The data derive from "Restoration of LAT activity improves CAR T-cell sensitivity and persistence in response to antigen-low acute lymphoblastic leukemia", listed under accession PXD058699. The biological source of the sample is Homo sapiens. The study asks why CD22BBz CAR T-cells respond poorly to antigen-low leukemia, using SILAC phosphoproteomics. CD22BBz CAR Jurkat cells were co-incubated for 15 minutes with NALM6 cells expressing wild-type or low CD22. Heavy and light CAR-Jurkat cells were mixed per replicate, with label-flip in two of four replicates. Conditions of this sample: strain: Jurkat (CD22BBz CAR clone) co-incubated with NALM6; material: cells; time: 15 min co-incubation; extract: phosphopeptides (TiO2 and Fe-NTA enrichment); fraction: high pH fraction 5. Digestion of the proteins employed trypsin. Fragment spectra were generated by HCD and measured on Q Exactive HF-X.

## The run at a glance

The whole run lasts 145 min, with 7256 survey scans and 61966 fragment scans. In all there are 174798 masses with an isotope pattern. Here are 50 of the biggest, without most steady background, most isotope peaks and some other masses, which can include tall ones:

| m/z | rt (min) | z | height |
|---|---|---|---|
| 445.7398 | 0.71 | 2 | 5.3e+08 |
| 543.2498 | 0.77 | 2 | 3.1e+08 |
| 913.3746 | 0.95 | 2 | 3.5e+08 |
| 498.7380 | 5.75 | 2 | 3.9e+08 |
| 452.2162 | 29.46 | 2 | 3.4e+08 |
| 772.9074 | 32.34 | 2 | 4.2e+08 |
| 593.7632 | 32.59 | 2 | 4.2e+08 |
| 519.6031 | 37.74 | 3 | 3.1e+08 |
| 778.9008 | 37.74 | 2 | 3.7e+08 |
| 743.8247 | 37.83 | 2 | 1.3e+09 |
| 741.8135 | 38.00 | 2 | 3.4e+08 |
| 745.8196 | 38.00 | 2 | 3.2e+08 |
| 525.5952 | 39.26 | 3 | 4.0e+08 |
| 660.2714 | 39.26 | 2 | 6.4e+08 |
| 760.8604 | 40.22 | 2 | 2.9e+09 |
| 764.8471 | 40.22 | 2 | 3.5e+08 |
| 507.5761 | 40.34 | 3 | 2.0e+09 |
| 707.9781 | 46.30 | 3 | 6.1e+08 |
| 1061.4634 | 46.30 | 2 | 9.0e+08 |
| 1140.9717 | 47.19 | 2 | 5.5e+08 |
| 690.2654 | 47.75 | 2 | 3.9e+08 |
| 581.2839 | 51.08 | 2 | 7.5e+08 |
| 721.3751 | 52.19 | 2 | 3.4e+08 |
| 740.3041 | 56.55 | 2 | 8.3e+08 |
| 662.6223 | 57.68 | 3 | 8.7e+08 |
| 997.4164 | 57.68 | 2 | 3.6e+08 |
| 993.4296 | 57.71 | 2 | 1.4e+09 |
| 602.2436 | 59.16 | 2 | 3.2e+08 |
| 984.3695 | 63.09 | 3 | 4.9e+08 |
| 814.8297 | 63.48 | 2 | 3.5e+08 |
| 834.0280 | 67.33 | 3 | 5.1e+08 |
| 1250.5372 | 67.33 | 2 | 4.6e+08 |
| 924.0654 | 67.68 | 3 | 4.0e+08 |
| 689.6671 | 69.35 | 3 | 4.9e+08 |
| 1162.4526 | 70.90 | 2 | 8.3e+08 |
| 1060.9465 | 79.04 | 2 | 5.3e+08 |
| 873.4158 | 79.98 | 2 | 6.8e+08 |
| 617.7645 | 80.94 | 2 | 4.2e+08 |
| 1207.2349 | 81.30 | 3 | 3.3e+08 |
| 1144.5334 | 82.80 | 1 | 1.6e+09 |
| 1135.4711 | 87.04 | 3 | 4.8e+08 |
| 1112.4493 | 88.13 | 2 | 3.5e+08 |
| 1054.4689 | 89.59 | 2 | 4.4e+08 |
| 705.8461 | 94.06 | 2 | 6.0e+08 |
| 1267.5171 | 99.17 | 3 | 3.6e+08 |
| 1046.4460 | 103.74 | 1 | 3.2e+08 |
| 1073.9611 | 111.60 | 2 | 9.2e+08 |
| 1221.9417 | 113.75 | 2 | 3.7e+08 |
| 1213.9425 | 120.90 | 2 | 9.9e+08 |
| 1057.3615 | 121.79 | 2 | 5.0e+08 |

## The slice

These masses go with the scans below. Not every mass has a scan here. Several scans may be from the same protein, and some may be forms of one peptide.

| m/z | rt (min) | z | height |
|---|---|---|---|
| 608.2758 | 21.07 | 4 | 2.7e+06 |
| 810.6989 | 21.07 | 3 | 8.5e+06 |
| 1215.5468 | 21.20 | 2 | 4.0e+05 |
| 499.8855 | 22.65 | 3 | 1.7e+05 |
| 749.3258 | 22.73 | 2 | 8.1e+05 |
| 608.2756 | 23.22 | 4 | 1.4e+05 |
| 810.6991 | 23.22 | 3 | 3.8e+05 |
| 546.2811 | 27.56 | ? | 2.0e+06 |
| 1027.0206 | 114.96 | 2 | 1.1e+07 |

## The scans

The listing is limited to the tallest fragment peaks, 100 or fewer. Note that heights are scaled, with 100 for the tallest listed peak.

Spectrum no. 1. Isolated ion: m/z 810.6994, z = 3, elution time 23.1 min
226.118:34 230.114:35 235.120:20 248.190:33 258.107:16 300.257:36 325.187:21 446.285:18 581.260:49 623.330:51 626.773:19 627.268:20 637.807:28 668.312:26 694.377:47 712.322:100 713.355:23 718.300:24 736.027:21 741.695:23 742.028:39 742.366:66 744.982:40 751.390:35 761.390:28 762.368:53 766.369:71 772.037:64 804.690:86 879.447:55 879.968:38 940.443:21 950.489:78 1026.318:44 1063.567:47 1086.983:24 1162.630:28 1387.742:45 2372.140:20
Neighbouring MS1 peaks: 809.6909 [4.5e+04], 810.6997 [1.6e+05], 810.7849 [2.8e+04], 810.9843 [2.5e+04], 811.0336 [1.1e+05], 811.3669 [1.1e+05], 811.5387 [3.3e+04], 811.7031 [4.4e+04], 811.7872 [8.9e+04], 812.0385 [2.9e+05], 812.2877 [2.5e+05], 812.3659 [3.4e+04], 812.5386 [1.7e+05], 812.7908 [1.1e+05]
What it could be: {"QESC[+57.0215]S[+79.9663]PHHPQVLAQQGSGSSPK[+4.0251]": "70%", "QES[+79.9663]C[+57.0215]SPHHPQVLAQQGSGSSPK[+4.0251]": "20%"}
Protein: Zinc finger protein 687 (ZNF687, Q8N1G0)
Annotated peaks under the best match: internal PQ = 226.118, a2 = 230.114, internal PH = 235.120, y2 = 248.190, b2 = 258.107, internal PQV = 325.187, y7 = 623.330, y14(2+) = 694.377, y8 = 751.390, precursor-H2O(3+) = 804.690, y9 = 879.447, y17(2+) = 879.968, y10 = 950.489, b8-NH3 = 1026.318, y11 = 1063.567, y20(2+) = 1086.983, y12 = 1162.630, y14 = 1387.742

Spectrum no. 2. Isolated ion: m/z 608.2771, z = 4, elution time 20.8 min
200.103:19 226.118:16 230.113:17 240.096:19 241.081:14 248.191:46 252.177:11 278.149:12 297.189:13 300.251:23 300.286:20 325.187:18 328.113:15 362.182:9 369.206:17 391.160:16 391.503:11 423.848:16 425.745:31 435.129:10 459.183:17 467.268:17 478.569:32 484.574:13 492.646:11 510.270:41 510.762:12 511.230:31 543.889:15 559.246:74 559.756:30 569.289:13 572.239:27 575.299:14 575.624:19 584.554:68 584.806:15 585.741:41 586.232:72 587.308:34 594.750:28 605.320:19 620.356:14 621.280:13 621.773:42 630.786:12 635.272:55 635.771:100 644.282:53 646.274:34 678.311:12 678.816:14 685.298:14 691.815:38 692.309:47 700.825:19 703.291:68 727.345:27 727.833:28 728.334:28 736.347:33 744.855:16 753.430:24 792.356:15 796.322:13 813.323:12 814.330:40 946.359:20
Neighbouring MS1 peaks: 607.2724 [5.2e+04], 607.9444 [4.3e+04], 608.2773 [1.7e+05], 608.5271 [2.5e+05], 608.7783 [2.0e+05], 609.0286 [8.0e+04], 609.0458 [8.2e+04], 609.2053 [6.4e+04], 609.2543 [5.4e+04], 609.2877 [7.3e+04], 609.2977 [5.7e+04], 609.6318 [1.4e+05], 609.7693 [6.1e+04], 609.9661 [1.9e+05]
What it could be: {"QESC[+57.0215]SPHHPQVLAQQGSGSS[+79.9663]PK[+4.0251]": "80%", "QESC[+57.0215]SPHHPQVLAQQGSGS[+79.9663]SPK[+4.0251]": "10%"}
Protein: Zinc finger protein 687 (ZNF687, Q8N1G0)
Annotated peaks under the best match: internal AQ = 200.103, internal PQ = 226.118, a2 = 230.113, b2-H2O = 240.096, b2-NH3 = 241.081, y2 = 248.191, internal PQV = 325.187, b3-NH3 = 328.113, y5 = 559.246, b10-H2O(2+) = 585.741, b10-NH3(2+) = 586.232, b10(2+) = 594.750, y7-H3PO4 = 605.320, b11-H2O(2+) = 635.272, b11-NH3(2+) = 635.771, b11(2+) = 644.282, y6 = 646.274, y7-H2O = 685.298, b12-H2O(2+) = 691.815, b12-NH3(2+) = 692.309, b12(2+) = 700.825, y7 = 703.291, b13-H2O(2+) = 727.345, b13-NH3(2+) = 727.833, b13-NH3(2+) M+1 = 728.334, b13(2+) = 736.347, y8-NH3 = 814.330, b8-NH3 = 946.359

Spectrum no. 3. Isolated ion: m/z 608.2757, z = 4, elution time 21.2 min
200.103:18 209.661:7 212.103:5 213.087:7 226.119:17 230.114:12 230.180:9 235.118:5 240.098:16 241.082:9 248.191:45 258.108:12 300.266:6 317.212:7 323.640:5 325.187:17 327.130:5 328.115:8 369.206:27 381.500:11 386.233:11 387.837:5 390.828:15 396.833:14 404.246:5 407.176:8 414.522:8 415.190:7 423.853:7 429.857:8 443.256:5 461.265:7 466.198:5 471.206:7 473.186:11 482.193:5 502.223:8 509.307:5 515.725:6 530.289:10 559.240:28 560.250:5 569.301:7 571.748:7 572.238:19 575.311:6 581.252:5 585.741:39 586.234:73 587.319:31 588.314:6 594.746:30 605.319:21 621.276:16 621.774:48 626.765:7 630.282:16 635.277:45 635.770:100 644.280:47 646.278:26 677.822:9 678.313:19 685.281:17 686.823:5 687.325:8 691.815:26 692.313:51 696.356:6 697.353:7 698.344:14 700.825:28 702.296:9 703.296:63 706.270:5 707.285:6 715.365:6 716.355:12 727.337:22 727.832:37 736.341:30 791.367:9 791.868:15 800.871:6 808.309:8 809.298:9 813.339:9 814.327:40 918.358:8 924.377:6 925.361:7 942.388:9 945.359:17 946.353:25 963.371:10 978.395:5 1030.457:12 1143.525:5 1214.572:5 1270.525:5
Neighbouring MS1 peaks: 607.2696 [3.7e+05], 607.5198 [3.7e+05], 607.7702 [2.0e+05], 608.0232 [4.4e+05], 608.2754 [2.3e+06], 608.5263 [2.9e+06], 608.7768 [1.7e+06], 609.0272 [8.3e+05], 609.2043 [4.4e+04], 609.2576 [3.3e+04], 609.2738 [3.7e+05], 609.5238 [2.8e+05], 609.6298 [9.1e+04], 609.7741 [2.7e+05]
What it could be: {"QESC[+57.0215]SPHHPQVLAQQGSGSS[+79.9663]PK[+4.0251]": "98%"}
Protein: Zinc finger protein 687 (ZNF687, Q8N1G0)
Annotated peaks: internal AQ = 200.103, internal PQ = 226.119, a2 = 230.114, y2-H2O = 230.180, internal PH = 235.118, b2-H2O = 240.098, b2-NH3 = 241.082, y2 = 248.191, b2 = 258.108, y3-H3PO4 = 317.212, y6(2+) = 323.640, internal PQV = 325.187, b3-H2O = 327.130, b3-NH3 = 328.115, b10(3+) = 396.833, y4-H3PO4 = 404.246, y8-H2O(2+) = 407.176, y3 = 415.190, b11(3+) = 429.857, y5-H3PO4 = 461.265, y9-H2O(2+) = 471.206, b8-H2O(2+) = 473.186, b8(2+) = 482.193, y4 = 502.223, internal PQVLA = 509.307, y10(2+) = 515.725, y5 = 559.240, b10-H2O(2+) = 585.741, b10-NH3(2+) = 586.234, b10(2+) = 594.746, y7-H3PO4 = 605.319, b11-H2O(2+) = 635.277, b11-NH3(2+) = 635.770, b11(2+) = 644.280, y6 = 646.278, y7-H2O = 685.281, b12-H2O(2+) = 691.815, b12-NH3(2+) = 692.313, internal PHHPQV = 696.356, b12(2+) = 700.825, y7 = 703.296, b13-H2O(2+) = 727.337, b13-NH3(2+) = 727.832, b13(2+) = 736.341, b14-H2O(2+) = 791.367, b14-NH3(2+) = 791.868, b7-H2O = 808.309, b7-NH3 = 809.298, y8-H2O = 813.339, y8-NH3 = 814.327, y9-NH3 = 942.388, b8-H2O = 945.359, b8-NH3 = 946.353, b8 = 963.371, y10 = 1030.457, y11 = 1143.525, b11-NH3 = 1270.525

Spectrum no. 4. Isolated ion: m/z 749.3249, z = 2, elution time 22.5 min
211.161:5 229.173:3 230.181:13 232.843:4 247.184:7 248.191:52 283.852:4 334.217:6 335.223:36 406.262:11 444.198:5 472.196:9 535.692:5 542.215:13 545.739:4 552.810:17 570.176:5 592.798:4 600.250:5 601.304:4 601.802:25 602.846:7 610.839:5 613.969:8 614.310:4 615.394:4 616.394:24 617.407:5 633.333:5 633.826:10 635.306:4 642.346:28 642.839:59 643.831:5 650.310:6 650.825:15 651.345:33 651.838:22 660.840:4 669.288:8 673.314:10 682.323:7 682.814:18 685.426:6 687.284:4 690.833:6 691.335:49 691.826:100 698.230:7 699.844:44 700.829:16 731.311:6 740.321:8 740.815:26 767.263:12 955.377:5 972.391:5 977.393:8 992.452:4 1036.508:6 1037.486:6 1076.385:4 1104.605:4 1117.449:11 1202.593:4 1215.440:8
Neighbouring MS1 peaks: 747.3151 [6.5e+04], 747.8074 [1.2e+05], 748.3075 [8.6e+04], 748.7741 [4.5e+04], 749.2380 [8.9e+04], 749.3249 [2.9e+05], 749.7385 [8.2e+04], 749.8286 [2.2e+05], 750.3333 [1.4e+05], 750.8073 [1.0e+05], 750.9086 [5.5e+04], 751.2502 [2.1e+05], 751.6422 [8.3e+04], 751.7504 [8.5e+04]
What it could be: {"QS[+79.9663]PGHQS[+79.9663]PLASPK[+4.0251]": "99%"}
Protein: Zinc finger protein 687 (ZNF687, Q8N1G0)
Annotated peaks: y2-H2O = 230.181, y2 = 248.191, y3 = 335.223, y4 = 406.262, y11-H3PO4(2+) = 552.810, b5-NH3 = 570.176, y11-H2O(2+) = 592.798, y11(2+) = 601.802, y6 = 616.394, y7-H3PO4 = 685.426, b6-NH3 = 698.230, precursor-H2O(2+) = 740.321, precursor-NH3(2+) = 740.815, y11-H3PO4 = 1104.605, y11 = 1202.593

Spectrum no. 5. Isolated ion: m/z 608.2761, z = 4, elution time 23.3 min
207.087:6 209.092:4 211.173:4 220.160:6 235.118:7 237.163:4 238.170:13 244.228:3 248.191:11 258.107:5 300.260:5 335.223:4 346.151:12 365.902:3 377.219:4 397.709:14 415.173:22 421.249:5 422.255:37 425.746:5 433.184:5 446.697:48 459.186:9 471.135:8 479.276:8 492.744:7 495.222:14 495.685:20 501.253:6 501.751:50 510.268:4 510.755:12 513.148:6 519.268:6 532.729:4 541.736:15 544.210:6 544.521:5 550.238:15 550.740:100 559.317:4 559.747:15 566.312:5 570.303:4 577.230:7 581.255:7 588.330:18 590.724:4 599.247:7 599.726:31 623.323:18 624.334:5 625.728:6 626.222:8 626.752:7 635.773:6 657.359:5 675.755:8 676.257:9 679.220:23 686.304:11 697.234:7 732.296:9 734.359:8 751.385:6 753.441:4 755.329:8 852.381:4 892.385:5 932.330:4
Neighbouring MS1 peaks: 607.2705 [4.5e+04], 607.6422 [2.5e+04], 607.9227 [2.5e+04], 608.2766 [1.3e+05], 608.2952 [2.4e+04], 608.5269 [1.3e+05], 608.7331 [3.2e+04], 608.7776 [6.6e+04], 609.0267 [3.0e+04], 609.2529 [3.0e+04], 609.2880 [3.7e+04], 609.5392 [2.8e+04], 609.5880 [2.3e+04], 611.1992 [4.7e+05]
What it could be: {"QESC[+57.0215]S[+79.9663]PHHPQVLAQQGSGSSPK[+4.0251]": "70%", "QES[+79.9663]C[+57.0215]SPHHPQVLAQQGSGSSPK[+4.0251]": "15%"}
Protein: Zinc finger protein 687 (ZNF687, Q8N1G0)
Annotated peaks under the best match: y2 = 248.191, b2 = 258.107, y3 = 335.223, y4 = 422.255, y5 = 479.276, y6 = 566.312, y7 = 623.323, b10-H2O(2+) = 625.728, b10-NH3(2+) = 626.222, b11-NH3(2+) = 675.755, b11-NH3(2+) M+1 = 676.257, b12-NH3(2+) = 732.296, y8-NH3 = 734.359, y8 = 751.385

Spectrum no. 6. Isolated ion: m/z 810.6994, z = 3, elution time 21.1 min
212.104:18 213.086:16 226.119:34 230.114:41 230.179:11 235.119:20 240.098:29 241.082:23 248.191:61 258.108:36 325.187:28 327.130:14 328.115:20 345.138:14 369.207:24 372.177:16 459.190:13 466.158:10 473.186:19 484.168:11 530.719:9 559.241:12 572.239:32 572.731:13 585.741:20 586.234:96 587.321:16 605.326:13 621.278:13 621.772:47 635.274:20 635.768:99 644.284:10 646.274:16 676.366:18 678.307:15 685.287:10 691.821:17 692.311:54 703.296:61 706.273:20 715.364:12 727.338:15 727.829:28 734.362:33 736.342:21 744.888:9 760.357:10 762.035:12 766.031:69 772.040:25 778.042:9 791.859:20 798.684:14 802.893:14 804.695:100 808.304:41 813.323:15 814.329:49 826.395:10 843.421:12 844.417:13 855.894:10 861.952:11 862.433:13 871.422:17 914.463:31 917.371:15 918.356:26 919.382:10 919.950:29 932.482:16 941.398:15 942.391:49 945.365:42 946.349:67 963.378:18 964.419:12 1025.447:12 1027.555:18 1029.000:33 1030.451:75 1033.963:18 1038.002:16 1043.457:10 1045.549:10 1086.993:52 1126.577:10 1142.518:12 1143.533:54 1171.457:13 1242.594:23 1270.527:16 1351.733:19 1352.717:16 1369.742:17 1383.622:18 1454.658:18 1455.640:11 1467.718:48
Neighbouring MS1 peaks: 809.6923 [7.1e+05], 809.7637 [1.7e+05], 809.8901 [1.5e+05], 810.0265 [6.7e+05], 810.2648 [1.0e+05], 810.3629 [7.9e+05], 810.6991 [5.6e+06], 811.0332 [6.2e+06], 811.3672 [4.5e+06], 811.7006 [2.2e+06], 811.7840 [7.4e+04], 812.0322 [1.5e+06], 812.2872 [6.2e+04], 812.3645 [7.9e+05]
The same neutral mass as scan 3, at another charge and at about the same time. Shared peaks include that scan's b11(2+), b13(2+), y2, y5, y6, y7, y10 and y11.
What it could be: {"QESC[+57.0215]SPHHPQVLAQQGSGSS[+79.9663]PK[+4.0251]": "90%", "QESC[+57.0215]SPHHPQVLAQQGSGS[+79.9663]SPK[+4.0251]": "5%"}
Protein: Zinc finger protein 687 (ZNF687, Q8N1G0)
Annotated peaks under the best match: internal PQ = 226.119, a2 = 230.114, y2-H2O = 230.179, internal PH = 235.119, b2-H2O = 240.098, b2-NH3 = 241.082, y2 = 248.191, b2 = 258.108, internal PQV = 325.187, b3-H2O = 327.130, b3-NH3 = 328.115, b3 = 345.138, internal PHH = 372.177, b8-H2O(2+) = 473.186, b9(2+) = 530.719, y5 = 559.241, b10-H2O(2+) = 585.741, b10-NH3(2+) = 586.234, y7-H3PO4 = 605.326, b11-H2O(2+) = 635.274, b11-NH3(2+) = 635.768, b11(2+) = 644.284, y6 = 646.274, y7-H2O = 685.287, b12-H2O(2+) = 691.821, b12-NH3(2+) = 692.311, y7 = 703.296, b13-H2O(2+) = 727.338, b13-NH3(2+) = 727.829, y14(2+) = 734.362, b13(2+) = 736.342, precursor-H3PO4(3+) = 778.042, b14-NH3(2+) = 791.859, y15(2+) = 802.893, precursor-H2O(3+) = 804.695, b7-H2O = 808.304, y8-NH3 = 814.329, b15-NH3(2+) = 855.894, y16(2+) = 871.422, y18-H3PO4(2+) = 914.463, y17(2+) = 919.950, y10-H3PO4 = 932.482, y9-H2O = 941.398, y9-NH3 = 942.391, b8-H2O = 945.365, b8-NH3 = 946.349, b8 = 963.378, y10 = 1030.451, y20-H3PO4(2+) = 1038.002, y11-H3PO4 = 1045.549, y20(2+) = 1086.993, y21-H2O(2+) = 1142.518, y11 = 1143.533, b10-NH3 = 1171.457, y12 = 1242.594, b11-NH3 = 1270.527, y14-H3PO4 = 1369.742, b12-NH3 = 1383.622, b13-NH3 = 1454.658, y14 = 1467.718

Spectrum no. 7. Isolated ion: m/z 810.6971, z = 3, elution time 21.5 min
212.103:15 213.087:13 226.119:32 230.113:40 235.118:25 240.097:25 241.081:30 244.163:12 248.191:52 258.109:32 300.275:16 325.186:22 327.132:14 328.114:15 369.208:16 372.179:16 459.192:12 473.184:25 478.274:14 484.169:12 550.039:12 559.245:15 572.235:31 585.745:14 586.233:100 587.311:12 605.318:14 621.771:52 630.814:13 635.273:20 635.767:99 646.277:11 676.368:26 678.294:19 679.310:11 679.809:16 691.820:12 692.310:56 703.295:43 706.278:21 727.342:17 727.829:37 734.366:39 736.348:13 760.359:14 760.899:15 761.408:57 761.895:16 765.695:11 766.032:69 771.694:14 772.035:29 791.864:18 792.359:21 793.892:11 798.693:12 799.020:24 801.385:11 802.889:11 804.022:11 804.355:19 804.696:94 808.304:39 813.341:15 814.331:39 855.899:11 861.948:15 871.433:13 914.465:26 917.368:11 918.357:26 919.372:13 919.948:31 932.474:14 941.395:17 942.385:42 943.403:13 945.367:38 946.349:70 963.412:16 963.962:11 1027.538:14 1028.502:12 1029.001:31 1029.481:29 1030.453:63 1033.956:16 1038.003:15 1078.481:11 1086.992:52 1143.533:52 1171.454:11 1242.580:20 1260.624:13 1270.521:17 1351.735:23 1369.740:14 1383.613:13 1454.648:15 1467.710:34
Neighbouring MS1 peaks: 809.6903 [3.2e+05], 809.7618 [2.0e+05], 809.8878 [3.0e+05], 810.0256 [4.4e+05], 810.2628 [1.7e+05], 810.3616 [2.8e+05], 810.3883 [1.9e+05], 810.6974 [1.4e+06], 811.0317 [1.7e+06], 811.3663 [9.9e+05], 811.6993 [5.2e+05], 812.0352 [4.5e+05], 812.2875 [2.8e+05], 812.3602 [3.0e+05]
The same neutral mass as scan 3, at another charge and at about the same time. Recurring here: that scan's b2, b13(2+), y2, y5, y6, y7, y10 and y11.
What it could be: {"QESC[+57.0215]SPHHPQVLAQQGSGSS[+79.9663]PK[+4.0251]": "90%", "QESC[+57.0215]SPHHPQVLAQQGSGS[+79.9663]SPK[+4.0251]": "10%"}
Protein: Zinc finger protein 687 (ZNF687, Q8N1G0)
Annotated peaks under the best match: internal PQ = 226.119, a2 = 230.113, internal PH = 235.118, b2-H2O = 240.097, b2-NH3 = 241.081, y2 = 248.191, b2 = 258.109, internal PQV = 325.186, b3-H2O = 327.132, b3-NH3 = 328.114, internal PHH = 372.179, b8-H2O(2+) = 473.184, y5 = 559.245, b10-H2O(2+) = 585.745, b10-NH3(2+) = 586.233, y7-H3PO4 = 605.318, b11-H2O(2+) = 635.273, b11-NH3(2+) = 635.767, y6 = 646.277, b12-H2O(2+) = 691.820, b12-NH3(2+) = 692.310, y7 = 703.295, b13-H2O(2+) = 727.342, b13-NH3(2+) = 727.829, y14(2+) = 734.366, b13(2+) = 736.348, b14-NH3(2+) = 791.864, b14-NH3(2+) M+1 = 792.359, y15-H2O(2+) = 793.892, y15(2+) = 802.889, precursor-H2O(3+) = 804.696, b7-H2O = 808.304, y8-H2O = 813.341, y8-NH3 = 814.331, b15-NH3(2+) = 855.899, y16(2+) = 871.433, y18-H3PO4(2+) = 914.465, y17(2+) = 919.948, y10-H3PO4 = 932.474, y9-H2O = 941.395, y9-NH3 = 942.385, b8-H2O = 945.367, b8-NH3 = 946.349, y10 = 1030.453, y20-H3PO4(2+) = 1038.003, y20-NH3(2+) = 1078.481, y20(2+) = 1086.992, y11 = 1143.533, b10-NH3 = 1171.454, y12 = 1242.580, b11-NH3 = 1270.521, y14-H3PO4 = 1369.740, b12-NH3 = 1383.613, b13-NH3 = 1454.648, y14 = 1467.710

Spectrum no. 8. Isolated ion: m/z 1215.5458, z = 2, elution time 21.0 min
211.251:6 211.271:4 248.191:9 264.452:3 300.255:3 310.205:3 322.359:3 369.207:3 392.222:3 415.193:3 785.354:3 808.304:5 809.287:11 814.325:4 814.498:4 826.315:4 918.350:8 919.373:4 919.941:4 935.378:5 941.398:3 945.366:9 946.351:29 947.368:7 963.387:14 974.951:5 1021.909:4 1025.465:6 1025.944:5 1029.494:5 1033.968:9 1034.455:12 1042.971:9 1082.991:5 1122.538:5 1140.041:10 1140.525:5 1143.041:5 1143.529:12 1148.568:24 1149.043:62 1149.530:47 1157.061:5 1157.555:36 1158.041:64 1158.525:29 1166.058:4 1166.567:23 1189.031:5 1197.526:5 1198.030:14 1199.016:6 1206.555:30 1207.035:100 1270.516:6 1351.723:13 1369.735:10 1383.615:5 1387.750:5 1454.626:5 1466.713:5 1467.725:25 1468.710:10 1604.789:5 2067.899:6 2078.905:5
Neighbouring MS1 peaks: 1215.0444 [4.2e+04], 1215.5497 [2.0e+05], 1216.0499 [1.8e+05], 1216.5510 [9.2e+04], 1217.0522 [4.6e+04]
The same neutral mass as scan 6, at another charge and at about the same time. Recurring here: that scan's b8, y2, y11, y14 and y17(2+).
What it could be: {"QESC[+57.0215]SPHHPQVLAQQGSGSS[+79.9663]PK[+4.0251]": "75%", "QESC[+57.0215]SPHHPQVLAQQGS[+79.9663]GSSPK[+4.0251]": "5%", "QESC[+57.0215]SPHHPQVLAQQGSGS[+79.9663]SPK[+4.0251]": "5%"}
Protein: Zinc finger protein 687 (ZNF687, Q8N1G0)
Annotated peaks under the best match: y2 = 248.191, y3 = 415.193, b7-H2O = 808.304, b7-NH3 = 809.287, y8-NH3 = 814.325, b7 = 826.315, y17(2+) = 919.941, a8 = 935.378, y9-H2O = 941.398, b8-H2O = 945.366, b8-NH3 = 946.351, b8 = 963.387, y19-H2O(2+) = 1034.455, b20-H3PO4(2+) = 1042.971, y11 = 1143.529, precursor-H3PO4(2+) = 1166.567, precursor-H2O(2+) = 1206.555, precursor-NH3(2+) = 1207.035, b11-NH3 = 1270.516, y14-H3PO4 = 1369.735, b12-NH3 = 1383.615, b13-NH3 = 1454.626, y14 = 1467.725, y15 = 1604.789, y19-H2O = 2067.899

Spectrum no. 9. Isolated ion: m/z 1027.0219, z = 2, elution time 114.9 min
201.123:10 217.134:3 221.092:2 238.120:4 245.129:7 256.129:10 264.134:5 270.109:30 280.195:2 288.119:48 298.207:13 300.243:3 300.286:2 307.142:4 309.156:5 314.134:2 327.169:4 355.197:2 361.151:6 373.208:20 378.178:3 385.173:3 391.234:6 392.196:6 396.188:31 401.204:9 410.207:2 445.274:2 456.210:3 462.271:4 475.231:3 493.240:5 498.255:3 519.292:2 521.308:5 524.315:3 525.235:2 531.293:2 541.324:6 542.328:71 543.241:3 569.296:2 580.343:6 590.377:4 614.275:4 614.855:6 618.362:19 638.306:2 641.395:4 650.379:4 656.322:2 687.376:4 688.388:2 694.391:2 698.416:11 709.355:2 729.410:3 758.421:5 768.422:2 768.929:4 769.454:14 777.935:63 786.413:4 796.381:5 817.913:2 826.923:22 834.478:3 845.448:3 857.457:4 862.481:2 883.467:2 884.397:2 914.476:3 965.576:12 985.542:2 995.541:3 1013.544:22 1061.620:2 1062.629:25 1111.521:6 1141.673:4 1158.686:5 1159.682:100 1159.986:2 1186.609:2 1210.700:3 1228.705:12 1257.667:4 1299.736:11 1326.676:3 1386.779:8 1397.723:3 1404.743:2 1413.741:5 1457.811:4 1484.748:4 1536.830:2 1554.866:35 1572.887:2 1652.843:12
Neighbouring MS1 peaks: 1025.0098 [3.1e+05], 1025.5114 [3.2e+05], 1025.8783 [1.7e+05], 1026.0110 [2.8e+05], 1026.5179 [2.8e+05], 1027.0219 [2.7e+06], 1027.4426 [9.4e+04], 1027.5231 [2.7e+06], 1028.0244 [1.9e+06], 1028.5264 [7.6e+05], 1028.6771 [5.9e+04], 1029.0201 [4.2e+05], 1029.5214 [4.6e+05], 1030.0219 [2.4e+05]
What it could be: {"ATDIPASAS[+79.9663]PPPVAGVPFFK[+4.0251]": "99%"}
Protein: Zinc finger protein 687 (ZNF687, Q8N1G0)
Annotated peaks: internal PF-CO = 217.134, internal PAS-H2O = 238.120, internal PF = 245.129, internal PAS = 256.129, b3-H2O = 270.109, y2-H2O = 280.195, b3 = 288.119, y2 = 298.207, internal PASA = 327.169, a4 = 373.208, internal PPPV = 391.234, internal PFF = 392.196, b4 = 401.204, y3 = 445.274, internal PPPVA = 462.271, b5 = 498.255, internal PPPVAG = 519.292, internal PPVAGV = 521.308, y4-H2O = 524.315, y4 = 542.328, b6 = 569.296, y11(2+) = 580.343, y12-H3PO4(2+) = 614.855, y5 = 641.395, y13-H3PO4(2+) = 650.379, b7 = 656.322, y6 = 698.416, b8-H2O = 709.355, y15-H3PO4(2+) = 729.410, y7 = 769.454, y16-H3PO4(2+) = 777.935, b9-H3PO4 = 796.381, y16-H2O(2+) = 817.913, y16(2+) = 826.923, y17-H3PO4(2+) = 834.478, y17(2+) = 883.467, y9 = 965.576, y10 = 1062.629, y11 = 1159.682, b13-H3PO4 = 1186.609, y12-H3PO4 = 1228.705, y13-H3PO4 = 1299.736, y12 = 1326.676, y14-H3PO4 = 1386.779, y13 = 1397.723, b16-H3PO4 = 1413.741, y15-H3PO4 = 1457.811, y14 = 1484.748, y16-H3PO4 = 1554.866, y16 = 1652.843

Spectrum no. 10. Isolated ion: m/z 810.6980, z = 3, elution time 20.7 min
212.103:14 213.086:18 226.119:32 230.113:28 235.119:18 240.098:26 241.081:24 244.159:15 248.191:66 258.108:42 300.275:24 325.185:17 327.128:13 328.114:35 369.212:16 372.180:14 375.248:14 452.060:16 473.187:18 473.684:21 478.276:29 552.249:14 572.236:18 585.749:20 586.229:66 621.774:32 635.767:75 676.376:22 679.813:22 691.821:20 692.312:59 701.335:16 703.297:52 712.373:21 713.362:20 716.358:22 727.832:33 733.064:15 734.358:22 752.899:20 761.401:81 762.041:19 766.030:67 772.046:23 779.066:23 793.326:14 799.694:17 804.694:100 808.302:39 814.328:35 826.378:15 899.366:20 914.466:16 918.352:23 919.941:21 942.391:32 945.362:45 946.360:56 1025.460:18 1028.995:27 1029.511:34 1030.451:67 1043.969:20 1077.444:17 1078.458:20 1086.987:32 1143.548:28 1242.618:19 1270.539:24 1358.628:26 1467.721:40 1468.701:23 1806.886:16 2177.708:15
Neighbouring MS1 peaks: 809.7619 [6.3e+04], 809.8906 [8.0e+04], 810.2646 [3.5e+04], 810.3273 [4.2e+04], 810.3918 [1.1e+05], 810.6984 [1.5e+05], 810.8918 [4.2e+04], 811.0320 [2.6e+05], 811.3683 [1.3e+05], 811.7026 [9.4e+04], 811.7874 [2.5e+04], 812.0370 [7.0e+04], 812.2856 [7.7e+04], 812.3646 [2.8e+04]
Same neutral mass as scan 3, in a different charge state. Recurring here: that scan's b2, y2, y7, y10 and y11.
What it could be: {"QESC[+57.0215]SPHHPQVLAQQGSGSS[+79.9663]PK[+4.0251]": "70%", "QESC[+57.0215]SPHHPQVLAQQGSGS[+79.9663]SPK[+4.0251]": "10%", "QESC[+57.0215]SPHHPQVLAQQGS[+79.9663]GSSPK[+4.0251]": "10%"}
Protein: Zinc finger protein 687 (ZNF687, Q8N1G0)
Annotated peaks under the best match: internal PQ = 226.119, a2 = 230.113, internal PH = 235.119, b2-H2O = 240.098, b2-NH3 = 241.081, y2 = 248.191, b2 = 258.108, internal PQV = 325.185, b3-H2O = 327.128, b3-NH3 = 328.114, internal PHH = 372.180, b8-H2O(2+) = 473.187, b8-NH3(2+) = 473.684, b10-H2O(2+) = 585.749, b10-NH3(2+) = 586.229, b11-NH3(2+) = 635.767, b12-H2O(2+) = 691.821, b12-NH3(2+) = 692.312, y7 = 703.297, b13-NH3(2+) = 727.832, y14(2+) = 734.358, precursor-H2O(3+) = 804.694, b7-H2O = 808.302, y8-NH3 = 814.328, y18-H3PO4(2+) = 914.466, y17(2+) = 919.941, y9-NH3 = 942.391, b8-H2O = 945.362, b8-NH3 = 946.360, y10 = 1030.451, y20(2+) = 1086.987, y11 = 1143.548, y12 = 1242.618, b11-NH3 = 1270.539, y14 = 1467.721

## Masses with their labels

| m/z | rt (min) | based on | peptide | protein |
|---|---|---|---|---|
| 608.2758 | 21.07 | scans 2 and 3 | QESC[+57.0215]SPHHPQVLAQQGSGSS[+79.9663]PK[+4.0251] | ZNF687 |
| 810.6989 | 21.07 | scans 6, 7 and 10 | QESC[+57.0215]SPHHPQVLAQQGSGSS[+79.9663]PK[+4.0251] (site uncertain) | ZNF687 |
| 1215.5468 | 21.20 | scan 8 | QESC[+57.0215]SPHHPQVLAQQGSGSS[+79.9663]PK[+4.0251] (site uncertain) | ZNF687 |
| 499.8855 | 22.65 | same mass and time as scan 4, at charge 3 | QS[+79.9663]PGHQS[+79.9663]PLASPK[+4.0251] | ZNF687 |
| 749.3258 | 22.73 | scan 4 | QS[+79.9663]PGHQS[+79.9663]PLASPK[+4.0251] | ZNF687 |
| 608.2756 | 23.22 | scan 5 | QESC[+57.0215]S[+79.9663]PHHPQVLAQQGSGSSPK[+4.0251] (site uncertain) | ZNF687 |
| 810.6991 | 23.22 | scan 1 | QESC[+57.0215]S[+79.9663]PHHPQVLAQQGSGSSPK[+4.0251] (site uncertain) | ZNF687 |
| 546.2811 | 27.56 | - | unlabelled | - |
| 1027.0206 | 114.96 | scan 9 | ATDIPASAS[+79.9663]PPPVAGVPFFK[+4.0251] | ZNF687 |

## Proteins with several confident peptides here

- Scans 1, 2, 3, 4, 5, 6, 7, 8, 9 and 10: 3 peptides of Zinc finger protein 687 (ZNF687, Q8N1G0). These scans cover residues 223-277 of its 1237 residues.